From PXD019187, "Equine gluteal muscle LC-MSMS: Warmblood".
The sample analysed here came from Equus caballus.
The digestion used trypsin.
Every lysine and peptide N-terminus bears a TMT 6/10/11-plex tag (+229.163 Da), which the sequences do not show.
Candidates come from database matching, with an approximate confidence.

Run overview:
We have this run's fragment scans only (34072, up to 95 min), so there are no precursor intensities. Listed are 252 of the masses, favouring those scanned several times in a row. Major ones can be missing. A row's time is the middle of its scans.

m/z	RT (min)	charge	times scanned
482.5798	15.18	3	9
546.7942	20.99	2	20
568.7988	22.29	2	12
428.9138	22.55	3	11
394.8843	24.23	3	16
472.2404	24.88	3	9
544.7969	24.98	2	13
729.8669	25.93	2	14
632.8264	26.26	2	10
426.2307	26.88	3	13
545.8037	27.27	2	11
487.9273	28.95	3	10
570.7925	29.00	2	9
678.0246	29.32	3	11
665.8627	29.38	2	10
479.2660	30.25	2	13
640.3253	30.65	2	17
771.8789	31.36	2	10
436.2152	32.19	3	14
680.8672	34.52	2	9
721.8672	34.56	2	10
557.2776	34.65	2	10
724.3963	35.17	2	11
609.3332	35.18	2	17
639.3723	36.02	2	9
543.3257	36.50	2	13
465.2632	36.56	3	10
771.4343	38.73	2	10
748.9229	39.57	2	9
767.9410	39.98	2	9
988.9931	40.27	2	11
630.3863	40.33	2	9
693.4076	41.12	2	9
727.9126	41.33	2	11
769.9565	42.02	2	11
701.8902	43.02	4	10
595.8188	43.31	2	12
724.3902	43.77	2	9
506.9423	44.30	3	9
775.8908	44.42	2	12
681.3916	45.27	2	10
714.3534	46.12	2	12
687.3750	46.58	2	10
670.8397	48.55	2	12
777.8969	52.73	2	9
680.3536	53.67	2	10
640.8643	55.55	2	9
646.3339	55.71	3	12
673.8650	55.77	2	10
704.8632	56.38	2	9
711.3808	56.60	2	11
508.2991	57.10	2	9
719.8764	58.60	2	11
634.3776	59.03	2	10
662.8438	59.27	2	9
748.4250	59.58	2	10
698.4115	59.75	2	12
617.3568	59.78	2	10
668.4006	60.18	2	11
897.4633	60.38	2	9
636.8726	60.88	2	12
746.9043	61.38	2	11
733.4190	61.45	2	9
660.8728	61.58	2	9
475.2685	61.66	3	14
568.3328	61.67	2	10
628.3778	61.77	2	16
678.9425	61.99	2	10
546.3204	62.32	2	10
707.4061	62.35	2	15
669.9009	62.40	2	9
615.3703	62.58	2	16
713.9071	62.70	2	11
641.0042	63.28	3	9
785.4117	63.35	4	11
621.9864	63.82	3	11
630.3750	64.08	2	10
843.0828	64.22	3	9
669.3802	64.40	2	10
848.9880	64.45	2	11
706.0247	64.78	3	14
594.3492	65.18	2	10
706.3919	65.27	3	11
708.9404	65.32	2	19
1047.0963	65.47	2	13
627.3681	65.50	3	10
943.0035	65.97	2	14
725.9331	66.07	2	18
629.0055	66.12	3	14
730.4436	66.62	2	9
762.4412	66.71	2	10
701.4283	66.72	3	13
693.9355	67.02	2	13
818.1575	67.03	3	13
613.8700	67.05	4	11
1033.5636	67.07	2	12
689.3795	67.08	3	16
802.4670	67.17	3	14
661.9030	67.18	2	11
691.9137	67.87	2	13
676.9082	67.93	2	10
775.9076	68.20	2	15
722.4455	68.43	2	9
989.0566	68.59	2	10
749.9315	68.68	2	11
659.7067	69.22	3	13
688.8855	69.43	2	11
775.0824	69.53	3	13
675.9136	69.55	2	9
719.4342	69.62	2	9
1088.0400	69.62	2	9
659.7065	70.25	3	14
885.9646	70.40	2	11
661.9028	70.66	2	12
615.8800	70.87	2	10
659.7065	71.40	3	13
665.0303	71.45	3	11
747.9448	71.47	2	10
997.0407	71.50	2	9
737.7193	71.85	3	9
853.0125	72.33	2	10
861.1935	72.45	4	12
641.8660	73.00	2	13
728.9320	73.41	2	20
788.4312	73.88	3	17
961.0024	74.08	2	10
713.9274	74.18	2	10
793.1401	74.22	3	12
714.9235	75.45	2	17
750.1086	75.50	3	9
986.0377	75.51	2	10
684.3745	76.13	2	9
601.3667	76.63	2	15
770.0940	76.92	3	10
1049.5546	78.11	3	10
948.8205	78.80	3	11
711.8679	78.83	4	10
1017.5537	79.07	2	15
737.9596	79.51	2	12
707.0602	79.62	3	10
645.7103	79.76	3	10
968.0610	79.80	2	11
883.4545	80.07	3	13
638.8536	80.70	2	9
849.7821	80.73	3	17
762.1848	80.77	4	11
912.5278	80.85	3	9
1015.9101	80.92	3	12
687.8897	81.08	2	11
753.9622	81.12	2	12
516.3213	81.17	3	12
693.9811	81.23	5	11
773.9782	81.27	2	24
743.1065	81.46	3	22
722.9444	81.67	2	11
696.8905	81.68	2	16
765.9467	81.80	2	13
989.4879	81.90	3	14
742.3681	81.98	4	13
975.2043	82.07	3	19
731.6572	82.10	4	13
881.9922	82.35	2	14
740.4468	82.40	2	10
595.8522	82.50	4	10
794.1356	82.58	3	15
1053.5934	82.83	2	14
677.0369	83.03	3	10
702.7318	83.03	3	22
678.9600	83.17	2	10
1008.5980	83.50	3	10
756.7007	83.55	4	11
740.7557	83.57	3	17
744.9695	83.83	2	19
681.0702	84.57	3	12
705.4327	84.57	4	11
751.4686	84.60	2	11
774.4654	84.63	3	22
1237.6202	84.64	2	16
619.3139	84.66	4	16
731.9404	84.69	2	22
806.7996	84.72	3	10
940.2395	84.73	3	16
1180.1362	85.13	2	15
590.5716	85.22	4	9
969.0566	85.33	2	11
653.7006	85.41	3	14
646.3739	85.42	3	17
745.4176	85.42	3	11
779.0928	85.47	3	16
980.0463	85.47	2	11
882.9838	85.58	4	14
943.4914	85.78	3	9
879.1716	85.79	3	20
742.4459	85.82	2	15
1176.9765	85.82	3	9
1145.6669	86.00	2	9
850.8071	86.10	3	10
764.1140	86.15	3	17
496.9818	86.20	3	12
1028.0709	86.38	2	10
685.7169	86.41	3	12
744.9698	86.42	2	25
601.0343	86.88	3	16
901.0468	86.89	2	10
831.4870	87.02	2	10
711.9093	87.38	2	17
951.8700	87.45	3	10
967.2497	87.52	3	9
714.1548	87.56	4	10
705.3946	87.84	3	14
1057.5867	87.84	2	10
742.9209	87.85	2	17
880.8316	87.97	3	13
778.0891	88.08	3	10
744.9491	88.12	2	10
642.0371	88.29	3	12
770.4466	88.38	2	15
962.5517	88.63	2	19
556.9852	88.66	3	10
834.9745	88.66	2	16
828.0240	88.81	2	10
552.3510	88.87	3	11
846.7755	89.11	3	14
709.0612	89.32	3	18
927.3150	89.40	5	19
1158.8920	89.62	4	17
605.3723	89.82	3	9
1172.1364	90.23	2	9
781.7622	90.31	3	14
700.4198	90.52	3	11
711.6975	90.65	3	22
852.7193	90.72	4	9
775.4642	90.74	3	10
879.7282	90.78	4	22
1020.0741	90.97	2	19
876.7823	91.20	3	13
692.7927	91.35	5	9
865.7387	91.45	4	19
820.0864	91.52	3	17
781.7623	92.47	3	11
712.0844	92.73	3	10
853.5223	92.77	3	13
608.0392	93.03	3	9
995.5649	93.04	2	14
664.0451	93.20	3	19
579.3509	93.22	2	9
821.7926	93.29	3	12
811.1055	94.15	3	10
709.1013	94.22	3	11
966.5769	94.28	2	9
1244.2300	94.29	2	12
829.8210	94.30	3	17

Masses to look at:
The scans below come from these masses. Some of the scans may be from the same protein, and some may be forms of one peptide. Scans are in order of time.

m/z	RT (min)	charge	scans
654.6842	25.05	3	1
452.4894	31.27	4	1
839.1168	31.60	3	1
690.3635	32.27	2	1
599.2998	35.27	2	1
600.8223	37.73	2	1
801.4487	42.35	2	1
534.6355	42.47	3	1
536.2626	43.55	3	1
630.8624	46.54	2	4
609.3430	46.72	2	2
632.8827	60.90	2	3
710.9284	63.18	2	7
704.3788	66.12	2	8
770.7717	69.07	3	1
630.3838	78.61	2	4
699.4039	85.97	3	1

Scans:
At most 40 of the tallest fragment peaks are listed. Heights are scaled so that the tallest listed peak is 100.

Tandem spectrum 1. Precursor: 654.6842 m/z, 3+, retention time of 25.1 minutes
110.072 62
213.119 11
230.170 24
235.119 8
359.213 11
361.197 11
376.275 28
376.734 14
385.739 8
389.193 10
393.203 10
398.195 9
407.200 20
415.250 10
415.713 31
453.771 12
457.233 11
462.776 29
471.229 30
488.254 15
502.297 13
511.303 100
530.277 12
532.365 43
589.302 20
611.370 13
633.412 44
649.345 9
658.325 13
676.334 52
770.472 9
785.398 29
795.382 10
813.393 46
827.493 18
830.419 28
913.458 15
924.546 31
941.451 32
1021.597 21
Explained peaks: 376.275 -> y1, 532.365 -> y3, 633.412 -> y4, 770.472 -> y5, 385.739 -> y5(2+), 827.493 -> y6, 924.546 -> y7, 462.776 -> y7(2+), 1021.597 -> y8, 511.303 -> y8(2+), 359.213 -> b1, 488.254 -> b2, 589.302 -> b3, 676.334 -> b4, 813.393 -> b5, 407.200 -> b5(2+), 941.451 -> b6, 471.229 -> b6(2+), 376.734 -> y5-18(2+), 453.771 -> y7-18(2+), 502.297 -> y8-18(2+), 658.325 -> b4-18, 795.382 -> b5-18, 398.195 -> b5-18(2+), 785.398 -> a5, 913.458 -> a6, 389.193 -> PPGH internal, 110.072 -> imm H, 230.170 -> tag ion
Rank 1: EETSHQPPGHTGVK - almost certain, 99%
Source protein: Histidine rich calcium binding protein (HRC, A0A9L0SB29)

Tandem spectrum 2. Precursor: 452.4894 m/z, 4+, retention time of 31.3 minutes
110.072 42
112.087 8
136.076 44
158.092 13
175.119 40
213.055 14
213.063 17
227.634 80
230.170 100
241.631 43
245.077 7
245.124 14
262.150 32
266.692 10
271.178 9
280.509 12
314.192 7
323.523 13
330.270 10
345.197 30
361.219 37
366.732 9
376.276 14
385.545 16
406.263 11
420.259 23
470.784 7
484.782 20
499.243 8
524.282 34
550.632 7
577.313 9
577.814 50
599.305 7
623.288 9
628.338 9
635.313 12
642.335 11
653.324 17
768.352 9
Explained peaks: 175.119 -> y1, 262.150 -> y2, 361.219 -> y3, 524.282 -> y4, 653.324 -> y5, 768.352 -> y6, 345.197 -> b1, 241.631 -> b2(2+), 420.259 -> b3(2+), 280.509 -> b3(3+), 484.782 -> b4(2+), 323.523 -> b4(3+), 577.814 -> b6(2+), 385.545 -> b6(3+), 642.335 -> b7(2+), 158.092 -> y1-17, 245.124 -> y2-17, 635.313 -> y5-18, 245.077 -> DE internal, 110.072 -> imm H, 112.087 -> imm R-17, 136.076 -> imm Y, 230.170 -> tag ion
Rank 1: DHKEADEYVSR - almost certain, 99%
Source protein: Histidine rich calcium binding protein (HRC, A0A9L0SB29)

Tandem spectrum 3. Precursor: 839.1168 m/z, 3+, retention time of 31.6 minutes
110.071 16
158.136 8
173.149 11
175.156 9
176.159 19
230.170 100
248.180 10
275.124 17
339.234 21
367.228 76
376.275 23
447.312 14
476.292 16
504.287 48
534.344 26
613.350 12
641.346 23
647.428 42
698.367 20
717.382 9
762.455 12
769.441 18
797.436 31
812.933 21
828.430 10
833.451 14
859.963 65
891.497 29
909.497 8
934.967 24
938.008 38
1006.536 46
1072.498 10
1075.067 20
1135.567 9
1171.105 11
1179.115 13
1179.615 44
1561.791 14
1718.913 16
Explained peaks: 376.275 -> y1, 447.312 -> y2, 534.344 -> y3, 647.428 -> y4, 762.455 -> y5, 891.497 -> y6, 1135.567 -> y8, 1718.913 -> y11, 859.963 -> y11(2+), 909.497 -> y12(2+), 938.008 -> y13(2+), 1075.067 -> y15(2+), 367.228 -> b1, 504.287 -> b2, 641.346 -> b3, 698.367 -> b4, 797.436 -> b5, 812.933 -> b10(2+), 934.967 -> b12(2+), 339.234 -> a1, 476.292 -> a2, 613.350 -> a3, 769.441 -> a5, 833.451 -> precursor-17(3+), 275.124 -> HH internal, 828.430 -> PKEED internal, 110.071 -> imm H, 230.170 -> tag ion
Rank 1: HHHGVPKEEDEDISAK - almost certain, 99%
Source protein: Histidine rich calcium binding protein (HRC, A0A9L0SB29)

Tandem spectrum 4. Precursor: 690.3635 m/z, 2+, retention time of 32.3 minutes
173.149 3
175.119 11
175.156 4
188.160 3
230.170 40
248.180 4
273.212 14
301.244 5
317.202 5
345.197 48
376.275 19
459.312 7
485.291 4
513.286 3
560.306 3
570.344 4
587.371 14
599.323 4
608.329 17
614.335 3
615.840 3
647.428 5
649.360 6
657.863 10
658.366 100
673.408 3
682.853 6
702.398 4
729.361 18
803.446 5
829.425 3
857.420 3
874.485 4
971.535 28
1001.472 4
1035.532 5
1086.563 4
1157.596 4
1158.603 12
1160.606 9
Explained peaks: 376.275 -> y1, 1035.532 -> y7, 345.197 -> b1, 513.286 -> b3, 614.335 -> b4, 729.361 -> b5, 857.420 -> b6, 459.312 -> y2-64, 587.371 -> y3-64, 702.398 -> y4-64, 803.446 -> y5-64, 874.485 -> y6-64, 971.535 -> y7-64, 317.202 -> a1, 485.291 -> a3, 829.425 -> a6, 658.366 -> precursor-64(2+), 230.170 -> tag ion
Rank 1: DPATDQM[+15.9949]K - almost certain, 99%
Source protein: Catalase (CAT, F7D854)

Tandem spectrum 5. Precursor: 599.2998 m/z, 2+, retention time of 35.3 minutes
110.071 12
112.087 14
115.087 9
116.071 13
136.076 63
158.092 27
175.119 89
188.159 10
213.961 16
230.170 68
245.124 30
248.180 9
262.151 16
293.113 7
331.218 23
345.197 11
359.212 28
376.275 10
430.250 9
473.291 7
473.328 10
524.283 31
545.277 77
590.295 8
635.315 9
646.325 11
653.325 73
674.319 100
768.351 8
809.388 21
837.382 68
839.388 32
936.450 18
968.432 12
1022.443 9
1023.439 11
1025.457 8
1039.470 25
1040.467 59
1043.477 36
Compared with scan 2, this peptide measures about 609.34 Da lighter. The peaks in common include scan 2's y1, y2, y4, y5 and y6.
Explained peaks: 175.119 -> y1, 262.151 -> y2, 524.283 -> y4, 653.325 -> y5, 768.351 -> y6, 839.388 -> y7, 359.212 -> b1, 430.250 -> b2, 545.277 -> b3, 674.319 -> b4, 837.382 -> b5, 936.450 -> b6, 158.092 -> y1-17, 245.124 -> y2-17, 635.315 -> y5-18, 331.218 -> a1, 646.325 -> a4, 809.388 -> a5, 590.295 -> precursor-18(2+), 293.113 -> EY internal, 112.087 -> imm R-17, 136.076 -> imm Y, 230.170 -> tag ion
Rank 1: EADEYVSR - almost certain, 99%
Source protein: Histidine rich calcium binding protein (HRC, A0A9L0SB29)

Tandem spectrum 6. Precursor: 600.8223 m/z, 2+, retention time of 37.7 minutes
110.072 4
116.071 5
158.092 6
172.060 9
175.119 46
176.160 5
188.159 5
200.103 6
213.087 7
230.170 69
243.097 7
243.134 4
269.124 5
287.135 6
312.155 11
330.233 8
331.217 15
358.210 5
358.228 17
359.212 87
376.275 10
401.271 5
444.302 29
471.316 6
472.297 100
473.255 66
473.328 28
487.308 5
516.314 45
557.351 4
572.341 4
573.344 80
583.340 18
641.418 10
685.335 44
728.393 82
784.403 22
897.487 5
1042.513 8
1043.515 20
Explained peaks: 175.119 -> y1, 516.314 -> y4, 728.393 -> y6, 358.228 -> b1, 473.255 -> b2, 685.335 -> b4, 784.403 -> b5, 897.487 -> b6, 158.092 -> y1-17, 287.135 -> y2-17, 330.233 -> a1, 312.155 -> PDV internal, 230.170 -> tag ion
Rank 1: QDPDVIER - almost certain, 99%
Source protein: Hemopexin (HPX, F6X1I8)

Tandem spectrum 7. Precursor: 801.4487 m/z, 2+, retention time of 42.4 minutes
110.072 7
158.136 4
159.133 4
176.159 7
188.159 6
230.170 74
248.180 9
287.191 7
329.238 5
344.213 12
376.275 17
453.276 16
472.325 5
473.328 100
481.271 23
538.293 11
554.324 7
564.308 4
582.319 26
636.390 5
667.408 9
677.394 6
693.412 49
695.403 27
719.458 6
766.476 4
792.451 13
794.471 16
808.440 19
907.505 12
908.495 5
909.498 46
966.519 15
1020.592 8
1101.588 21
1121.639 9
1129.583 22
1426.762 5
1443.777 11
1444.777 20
Explained peaks: 376.275 -> y1, 473.328 -> y2, 636.390 -> y3, 693.412 -> y4, 808.440 -> y5, 907.505 -> y6, 1020.592 -> y7, 1121.639 -> y8, 287.191 -> b1, 344.213 -> b2, 481.271 -> b3, 582.319 -> b4, 695.403 -> b5, 794.471 -> b6, 909.498 -> b7, 966.519 -> b8, 1129.583 -> b9, 564.308 -> b4-18, 677.394 -> b5-18, 453.276 -> a3, 554.324 -> a4, 667.408 -> a5, 766.476 -> a6, 1101.588 -> a9, 792.451 -> precursor-18(2+), 110.072 -> imm H, 230.170 -> tag ion
Rank 1: GGHTLVDGYPK - almost certain, 99%
Source protein: Hemopexin (HPX, F6X1I8)

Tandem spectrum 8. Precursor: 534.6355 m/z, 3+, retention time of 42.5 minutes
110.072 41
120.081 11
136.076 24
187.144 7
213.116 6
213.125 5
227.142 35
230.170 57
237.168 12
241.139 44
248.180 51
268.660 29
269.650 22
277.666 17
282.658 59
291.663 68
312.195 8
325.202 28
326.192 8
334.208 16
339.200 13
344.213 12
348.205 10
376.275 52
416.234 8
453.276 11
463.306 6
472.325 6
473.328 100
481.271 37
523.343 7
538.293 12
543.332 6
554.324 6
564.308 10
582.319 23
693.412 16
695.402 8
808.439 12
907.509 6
Same neutral mass as scan 7, at another charge and at about the same time. Shared peaks include scan 7's b3, b4, b5, y1, y2, y4, y5 and y6.
Explained peaks: 376.275 -> y1, 473.328 -> y2, 237.168 -> y2(2+), 693.412 -> y4, 808.439 -> y5, 907.509 -> y6, 344.213 -> b2, 481.271 -> b3, 241.139 -> b3(2+), 582.319 -> b4, 291.663 -> b4(2+), 695.402 -> b5, 348.205 -> b5(2+), 564.308 -> b4-18, 282.658 -> b4-18(2+), 339.200 -> b5-18(2+), 453.276 -> a3, 554.324 -> a4, 110.072 -> imm H, 136.076 -> imm Y, 230.170 -> tag ion
Rank 1: GGHTLVDGYPK - almost certain, 99%
Source protein: Hemopexin (HPX, F6X1I8)

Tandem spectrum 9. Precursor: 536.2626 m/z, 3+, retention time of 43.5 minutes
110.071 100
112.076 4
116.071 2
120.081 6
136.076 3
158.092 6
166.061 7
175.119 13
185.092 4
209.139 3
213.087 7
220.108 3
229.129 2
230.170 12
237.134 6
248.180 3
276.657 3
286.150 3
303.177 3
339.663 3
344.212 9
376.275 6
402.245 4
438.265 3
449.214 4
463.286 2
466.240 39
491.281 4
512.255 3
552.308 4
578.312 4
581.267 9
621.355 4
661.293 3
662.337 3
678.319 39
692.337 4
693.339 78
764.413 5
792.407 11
Explained peaks: 175.119 -> y1, 303.177 -> y3, 466.240 -> y4, 581.267 -> y5, 678.319 -> y6, 339.663 -> y6(2+), 344.212 -> b1, 491.281 -> b2, 578.312 -> b3, 693.339 -> b4, 792.407 -> b5, 158.092 -> y1-17, 229.129 -> y2-17, 286.150 -> y3-17, 449.214 -> y4-17, 661.293 -> y6-17, 463.286 -> a2, 764.413 -> a5, 185.092 -> PD-28 internal, 209.139 -> VH-28 internal, 213.087 -> PD internal, 237.134 -> VH internal, 110.071 -> imm H, 120.081 -> imm F, 136.076 -> imm Y, 230.170 -> tag ion
Rank 1: NFSDVHPDYGAR - almost certain, 99%
Source protein: Catalase (CAT, F7D854)

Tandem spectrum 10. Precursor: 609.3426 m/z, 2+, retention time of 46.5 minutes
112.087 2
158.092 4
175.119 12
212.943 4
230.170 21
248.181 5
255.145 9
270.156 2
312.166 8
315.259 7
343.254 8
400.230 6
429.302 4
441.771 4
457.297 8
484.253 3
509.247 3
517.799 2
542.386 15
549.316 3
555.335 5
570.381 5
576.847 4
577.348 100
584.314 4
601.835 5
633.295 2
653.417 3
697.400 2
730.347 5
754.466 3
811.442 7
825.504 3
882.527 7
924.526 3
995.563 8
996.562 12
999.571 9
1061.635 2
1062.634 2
Explained peaks: 175.119 -> y1, 400.230 -> y4, 343.254 -> b1, 457.297 -> b2, 570.381 -> b3, 158.092 -> y1-17, 255.145 -> y2-17, 312.166 -> y3-17, 484.253 -> y5-17, 584.314 -> y6-64, 697.400 -> y7-64, 811.442 -> y8-64, 653.417 -> b4-64, 754.466 -> b5-64, 825.504 -> b6-64, 882.527 -> b7-64, 315.259 -> a1, 429.302 -> a2, 542.386 -> a3, 577.348 -> precursor-64(2+), 112.087 -> imm R-17, 230.170 -> tag ion
Rank 1: LNIM[+15.9949]TAGPR - almost certain, 99%
Source protein: Catalase (CAT, F7D854)

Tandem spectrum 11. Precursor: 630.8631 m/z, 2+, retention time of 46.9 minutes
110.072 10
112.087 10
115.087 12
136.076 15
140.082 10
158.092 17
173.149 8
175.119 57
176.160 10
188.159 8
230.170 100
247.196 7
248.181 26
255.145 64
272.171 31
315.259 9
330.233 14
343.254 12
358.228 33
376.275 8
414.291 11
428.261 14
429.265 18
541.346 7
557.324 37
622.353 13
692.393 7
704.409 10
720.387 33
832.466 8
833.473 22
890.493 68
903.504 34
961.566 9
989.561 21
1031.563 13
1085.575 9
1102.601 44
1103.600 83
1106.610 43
Explained peaks: 175.119 -> y1, 272.171 -> y2, 428.261 -> y4, 541.346 -> y5, 704.409 -> y6, 832.466 -> y7, 903.504 -> y8, 358.228 -> b1, 429.265 -> b2, 557.324 -> b3, 720.387 -> b4, 833.473 -> b5, 890.493 -> b6, 989.561 -> b7, 158.092 -> y1-17, 255.145 -> y2-17, 330.233 -> a1, 692.393 -> a4, 961.566 -> a7, 622.353 -> precursor-17(2+), 112.087 -> imm R-17, 136.076 -> imm Y, 230.170 -> tag ion
Rank 1: QAQYLGVPR - almost certain, 99%
Source protein: adenosylhomocysteinase (LOC100069299, A0A3Q2HUY8)

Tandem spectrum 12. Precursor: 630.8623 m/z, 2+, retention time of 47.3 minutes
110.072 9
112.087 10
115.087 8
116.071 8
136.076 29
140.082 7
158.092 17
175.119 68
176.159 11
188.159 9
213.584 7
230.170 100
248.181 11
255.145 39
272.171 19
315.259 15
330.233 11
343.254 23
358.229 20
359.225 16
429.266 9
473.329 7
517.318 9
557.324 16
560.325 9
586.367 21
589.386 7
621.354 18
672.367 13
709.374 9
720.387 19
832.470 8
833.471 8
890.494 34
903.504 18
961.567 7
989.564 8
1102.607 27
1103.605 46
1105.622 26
Same precursor as scan 11 and at about the same time. The peaks in common include that scan's b4, b5, b6, b7, y1, y2, y7 and y8.
Explained peaks: 175.119 -> y1, 272.171 -> y2, 832.470 -> y7, 903.504 -> y8, 358.229 -> b1, 429.266 -> b2, 557.324 -> b3, 720.387 -> b4, 833.471 -> b5, 890.494 -> b6, 989.564 -> b7, 158.092 -> y1-17, 255.145 -> y2-17, 330.233 -> a1, 961.567 -> a7, 112.087 -> imm R-17, 136.076 -> imm Y, 230.170 -> tag ion
Rank 1: QAQYLGVPR - almost certain, 99%
Source protein: adenosylhomocysteinase (LOC100069299, A0A3Q2HUY8)

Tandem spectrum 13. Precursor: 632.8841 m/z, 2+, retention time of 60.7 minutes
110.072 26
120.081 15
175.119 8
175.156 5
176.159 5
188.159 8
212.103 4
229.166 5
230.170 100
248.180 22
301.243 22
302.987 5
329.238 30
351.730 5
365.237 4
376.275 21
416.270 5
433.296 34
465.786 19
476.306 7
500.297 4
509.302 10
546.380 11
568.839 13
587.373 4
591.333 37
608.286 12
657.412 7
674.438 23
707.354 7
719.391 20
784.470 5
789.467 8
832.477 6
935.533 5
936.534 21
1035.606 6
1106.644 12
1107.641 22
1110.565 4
Explained peaks: 376.275 -> y1, 433.296 -> y2, 546.380 -> y3, 674.438 -> y4, 789.467 -> y5, 936.534 -> y6, 329.238 -> b1, 476.306 -> b2, 591.333 -> b3, 719.391 -> b4, 832.477 -> b5, 416.270 -> y2-17, 657.412 -> y4-17, 301.243 -> a1, 120.081 -> imm F, 230.170 -> tag ion
Rank 1: VFDQIGK - almost certain, 99%
Source protein: Catalase (CAT, F7D854)

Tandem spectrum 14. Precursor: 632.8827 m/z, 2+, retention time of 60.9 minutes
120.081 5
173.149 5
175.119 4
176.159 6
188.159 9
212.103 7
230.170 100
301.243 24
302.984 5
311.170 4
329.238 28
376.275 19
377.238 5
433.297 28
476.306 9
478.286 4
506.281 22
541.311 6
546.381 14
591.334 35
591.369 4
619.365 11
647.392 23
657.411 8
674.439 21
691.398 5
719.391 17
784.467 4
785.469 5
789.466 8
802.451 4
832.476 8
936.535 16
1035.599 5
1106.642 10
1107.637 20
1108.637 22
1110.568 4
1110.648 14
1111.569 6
The same precursor as scan 13 and at about the same time. The peaks in common include scan 13's b4, b5, y1, y2, y3, y4, y5 and y6.
Explained peaks: 376.275 -> y1, 433.297 -> y2, 546.381 -> y3, 674.439 -> y4, 789.466 -> y5, 936.535 -> y6, 329.238 -> b1, 476.306 -> b2, 591.334 -> b3, 719.391 -> b4, 832.476 -> b5, 657.411 -> y4-17, 301.243 -> a1, 691.398 -> a4, 120.081 -> imm F, 230.170 -> tag ion
Rank 1: VFDQIGK - almost certain, 99%
Source protein: Catalase (CAT, F7D854)

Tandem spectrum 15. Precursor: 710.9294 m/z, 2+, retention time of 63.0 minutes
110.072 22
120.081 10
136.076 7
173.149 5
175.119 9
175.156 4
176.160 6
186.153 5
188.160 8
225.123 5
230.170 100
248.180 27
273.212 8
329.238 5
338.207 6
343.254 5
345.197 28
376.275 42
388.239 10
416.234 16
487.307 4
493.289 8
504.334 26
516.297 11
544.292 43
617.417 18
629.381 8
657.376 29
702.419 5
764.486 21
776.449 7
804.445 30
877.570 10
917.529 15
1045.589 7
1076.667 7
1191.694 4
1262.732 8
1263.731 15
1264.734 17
Explained peaks: 376.275 -> y1, 504.334 -> y2, 617.417 -> y3, 764.486 -> y4, 877.570 -> y5, 1076.667 -> y7, 345.197 -> b1, 416.234 -> b2, 544.292 -> b3, 657.376 -> b4, 804.445 -> b5, 917.529 -> b6, 1045.589 -> b7, 487.307 -> y2-17, 388.239 -> a2, 516.297 -> a3, 629.381 -> a4, 776.449 -> a5, 702.419 -> precursor-17(2+), 120.081 -> imm F, 230.170 -> tag ion
Rank 1: DAQLFIQK - almost certain, 99%
Source protein: Catalase (CAT, F7D854)

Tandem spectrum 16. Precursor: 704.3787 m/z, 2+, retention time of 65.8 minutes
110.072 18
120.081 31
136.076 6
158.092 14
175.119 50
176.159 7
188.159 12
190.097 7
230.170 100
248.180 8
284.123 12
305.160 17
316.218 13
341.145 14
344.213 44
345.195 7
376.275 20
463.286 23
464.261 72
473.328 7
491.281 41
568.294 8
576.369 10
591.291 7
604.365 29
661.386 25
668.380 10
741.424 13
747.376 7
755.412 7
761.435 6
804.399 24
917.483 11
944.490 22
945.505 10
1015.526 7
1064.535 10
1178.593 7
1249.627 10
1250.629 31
Explained peaks: 175.119 -> y1, 464.261 -> y4, 747.376 -> y7, 804.399 -> y8, 917.483 -> y9, 344.213 -> b1, 491.281 -> b2, 604.365 -> b3, 661.386 -> b4, 158.092 -> y1-17, 305.160 -> y2-17, 316.218 -> a1, 463.286 -> a2, 576.369 -> a3, 284.123 -> PAD internal, 341.145 -> GPAD internal, 120.081 -> imm F, 230.170 -> tag ion
Rank 1: NFIGPADAAFR - almost certain, 99%
Source protein: Hemopexin (HPX, F6X1I8)

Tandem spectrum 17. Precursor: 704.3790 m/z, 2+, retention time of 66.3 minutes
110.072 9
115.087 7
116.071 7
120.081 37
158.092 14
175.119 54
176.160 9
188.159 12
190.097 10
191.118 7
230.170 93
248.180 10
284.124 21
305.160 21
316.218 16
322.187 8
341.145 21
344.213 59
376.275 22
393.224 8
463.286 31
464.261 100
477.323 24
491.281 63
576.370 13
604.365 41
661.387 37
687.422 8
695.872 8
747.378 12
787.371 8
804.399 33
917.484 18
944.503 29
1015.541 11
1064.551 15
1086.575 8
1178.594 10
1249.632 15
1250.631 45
Same precursor as scan 16 and at about the same time. Recurring here: scan 16's b2, b3, b4, y1, y4, y7, y8 and y9.
Explained peaks: 175.119 -> y1, 322.187 -> y2, 393.224 -> y3, 464.261 -> y4, 747.378 -> y7, 804.399 -> y8, 917.484 -> y9, 1064.551 -> y10, 344.213 -> b1, 491.281 -> b2, 604.365 -> b3, 661.387 -> b4, 944.503 -> b7, 1015.541 -> b8, 1086.575 -> b9, 158.092 -> y1-17, 305.160 -> y2-17, 787.371 -> y8-17, 316.218 -> a1, 463.286 -> a2, 576.370 -> a3, 695.872 -> precursor-17(2+), 284.124 -> PAD internal, 341.145 -> GPAD internal, 120.081 -> imm F, 230.170 -> tag ion
Rank 1: NFIGPADAAFR - almost certain, 99%
Source protein: Hemopexin (HPX, F6X1I8)

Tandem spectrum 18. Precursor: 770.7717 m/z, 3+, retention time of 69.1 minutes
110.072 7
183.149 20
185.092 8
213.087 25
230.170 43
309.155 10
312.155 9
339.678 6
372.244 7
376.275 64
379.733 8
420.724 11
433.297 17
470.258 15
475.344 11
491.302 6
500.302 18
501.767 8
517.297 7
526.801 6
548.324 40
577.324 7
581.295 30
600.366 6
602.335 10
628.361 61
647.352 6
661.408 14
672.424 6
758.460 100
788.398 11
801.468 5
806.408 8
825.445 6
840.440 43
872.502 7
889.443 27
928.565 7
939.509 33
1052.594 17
Explained peaks: 376.275 -> y1, 491.302 -> y2, 548.324 -> y3, 661.408 -> y4, 758.460 -> y5, 379.733 -> y5(2+), 928.565 -> y7, 372.244 -> b2, 500.302 -> b3, 628.361 -> b4, 840.440 -> b6, 939.509 -> b7, 1052.594 -> b8, 600.366 -> a4, 185.092 -> PD-28 internal, 213.087 -> PD internal, 312.155 -> PDV internal, 230.170 -> tag ion
Rank 1: AAQQPDVLTTGAGIPIGDK - almost certain, 99%
Source protein: Catalase (CAT, F7D854)

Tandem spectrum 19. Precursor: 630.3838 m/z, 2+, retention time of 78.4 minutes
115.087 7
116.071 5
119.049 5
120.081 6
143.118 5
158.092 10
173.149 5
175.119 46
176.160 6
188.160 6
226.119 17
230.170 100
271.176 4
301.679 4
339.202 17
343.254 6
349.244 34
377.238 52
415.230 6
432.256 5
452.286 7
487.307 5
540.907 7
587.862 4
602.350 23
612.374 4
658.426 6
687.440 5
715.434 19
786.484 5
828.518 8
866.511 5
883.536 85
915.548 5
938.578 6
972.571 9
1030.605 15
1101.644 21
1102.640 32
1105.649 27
Explained peaks: 175.119 -> y1, 432.256 -> y4, 658.426 -> y6, 786.484 -> y7, 883.536 -> y8, 377.238 -> b1, 602.350 -> b3, 715.434 -> b4, 828.518 -> b5, 915.548 -> b6, 972.571 -> b7, 158.092 -> y1-17, 271.176 -> y2-17, 415.230 -> y4-17, 866.511 -> y8-17, 349.244 -> a1, 687.440 -> a4, 226.119 -> PQ internal, 339.202 -> PQL internal, 452.286 -> PQLL internal, 120.081 -> imm F, 230.170 -> tag ion
Rank 1: FPQLLSGIR - almost certain, 99%
Source protein: adenosylhomocysteinase (LOC100069299, A0A3Q2HUY8)

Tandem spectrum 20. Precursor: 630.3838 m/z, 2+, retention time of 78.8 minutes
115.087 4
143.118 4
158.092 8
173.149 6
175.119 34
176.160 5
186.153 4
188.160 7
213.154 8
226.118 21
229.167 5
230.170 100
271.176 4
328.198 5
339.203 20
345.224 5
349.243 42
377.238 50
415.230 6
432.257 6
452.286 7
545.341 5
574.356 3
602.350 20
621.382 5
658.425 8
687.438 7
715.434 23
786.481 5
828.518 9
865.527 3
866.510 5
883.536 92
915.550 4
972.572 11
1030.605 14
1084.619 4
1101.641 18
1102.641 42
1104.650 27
The same precursor as scan 19 and at about the same time. The peaks in common include scan 19's b5, b6, b7, y1, y4, y6, y7 and y8.
Explained peaks: 175.119 -> y1, 345.224 -> y3, 432.257 -> y4, 545.341 -> y5, 658.425 -> y6, 786.481 -> y7, 883.536 -> y8, 377.238 -> b1, 602.350 -> b3, 715.434 -> b4, 828.518 -> b5, 915.550 -> b6, 972.572 -> b7, 158.092 -> y1-17, 271.176 -> y2-17, 328.198 -> y3-17, 415.230 -> y4-17, 865.527 -> y8-18, 866.510 -> y8-17, 349.243 -> a1, 574.356 -> a3, 687.438 -> a4, 621.382 -> precursor-18(2+), 226.118 -> PQ internal, 339.203 -> PQL internal, 452.286 -> PQLL internal, 230.170 -> tag ion
Rank 1: FPQLLSGIR - almost certain, 99%
Source protein: adenosylhomocysteinase (LOC100069299, A0A3Q2HUY8)

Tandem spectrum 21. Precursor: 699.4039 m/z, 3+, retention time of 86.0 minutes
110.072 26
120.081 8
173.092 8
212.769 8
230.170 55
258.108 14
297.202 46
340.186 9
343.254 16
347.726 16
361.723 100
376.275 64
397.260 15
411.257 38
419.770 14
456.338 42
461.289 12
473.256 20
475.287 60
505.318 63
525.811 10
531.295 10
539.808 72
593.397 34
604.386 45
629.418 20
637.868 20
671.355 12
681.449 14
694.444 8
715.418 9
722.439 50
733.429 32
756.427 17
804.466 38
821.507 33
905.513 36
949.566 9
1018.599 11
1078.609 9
Explained peaks: 376.275 -> y1, 505.318 -> y2, 604.386 -> y3, 733.429 -> y4, 804.466 -> y5, 905.513 -> y6, 1018.599 -> y7, 343.254 -> b1, 456.338 -> b2, 593.397 -> b3, 297.202 -> b3(2+), 722.439 -> b4, 361.723 -> b4(2+), 821.507 -> b5, 411.257 -> b5(2+), 949.566 -> b6, 475.287 -> b6(2+), 1078.609 -> b7, 539.808 -> b7(2+), 715.418 -> y4-18, 531.295 -> b7-17(2+), 637.868 -> b9-18(2+), 694.444 -> a4, 173.092 -> TA internal, 258.108 -> QE internal, 110.072 -> imm H, 230.170 -> tag ion
Rank 1: LLHEVQELTAEVEK - almost certain, 99%
Source protein: Dynactin subunit 2 (DCTN2, A0A9L0T5N9)

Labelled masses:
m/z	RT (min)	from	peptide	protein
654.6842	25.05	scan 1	EETSHQPPGHTGVK	HRC
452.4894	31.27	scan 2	DHKEADEYVSR	HRC
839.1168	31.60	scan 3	HHHGVPKEEDEDISAK	HRC
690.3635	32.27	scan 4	DPATDQM[+15.9949]K	CAT
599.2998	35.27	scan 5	EADEYVSR	HRC
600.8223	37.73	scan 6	QDPDVIER	HPX
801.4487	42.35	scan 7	GGHTLVDGYPK	HPX
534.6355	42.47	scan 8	GGHTLVDGYPK	HPX
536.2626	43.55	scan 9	NFSDVHPDYGAR	CAT
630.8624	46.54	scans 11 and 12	QAQYLGVPR	adenosylhomocysteinase (A0A3Q2HUY8)
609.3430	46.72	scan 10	LNIM[+15.9949]TAGPR	CAT
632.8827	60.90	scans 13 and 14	VFDQIGK	CAT
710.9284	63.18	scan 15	DAQLFIQK	CAT
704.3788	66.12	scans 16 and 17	NFIGPADAAFR	HPX
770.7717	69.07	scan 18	AAQQPDVLTTGAGIPIGDK	CAT
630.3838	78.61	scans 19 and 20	FPQLLSGIR	adenosylhomocysteinase (A0A3Q2HUY8)
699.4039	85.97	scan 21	LLHEVQELTAEVEK	DCTN2

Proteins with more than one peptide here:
- Scans 1, 2, 3 and 5: 4 peptides of Histidine rich calcium binding protein (HRC, A0A9L0SB29). These scans cover residues 87-97, 412-427 and 453-466 of its 708 residues.
- Scans 4, 9, 10, 13, 14, 15 and 18: 6 peptides of Catalase (CAT, F7D854). These scans cover residues 42-49, 56-83, 135-141, 505-512 and 517-528 of its 563 residues.
- Scans 6, 7, 8, 16 and 17: 3 peptides of Hemopexin (HPX, F6X1I8). These scans cover residues 44-51, 94-104 and 333-343 of its 462 residues.
- Scans 11, 12, 19 and 20: 2 peptides of adenosylhomocysteinase (LOC100069299, A0A3Q2HUY8). These scans cover residues 115-123 and 385-393 of its 404 residues.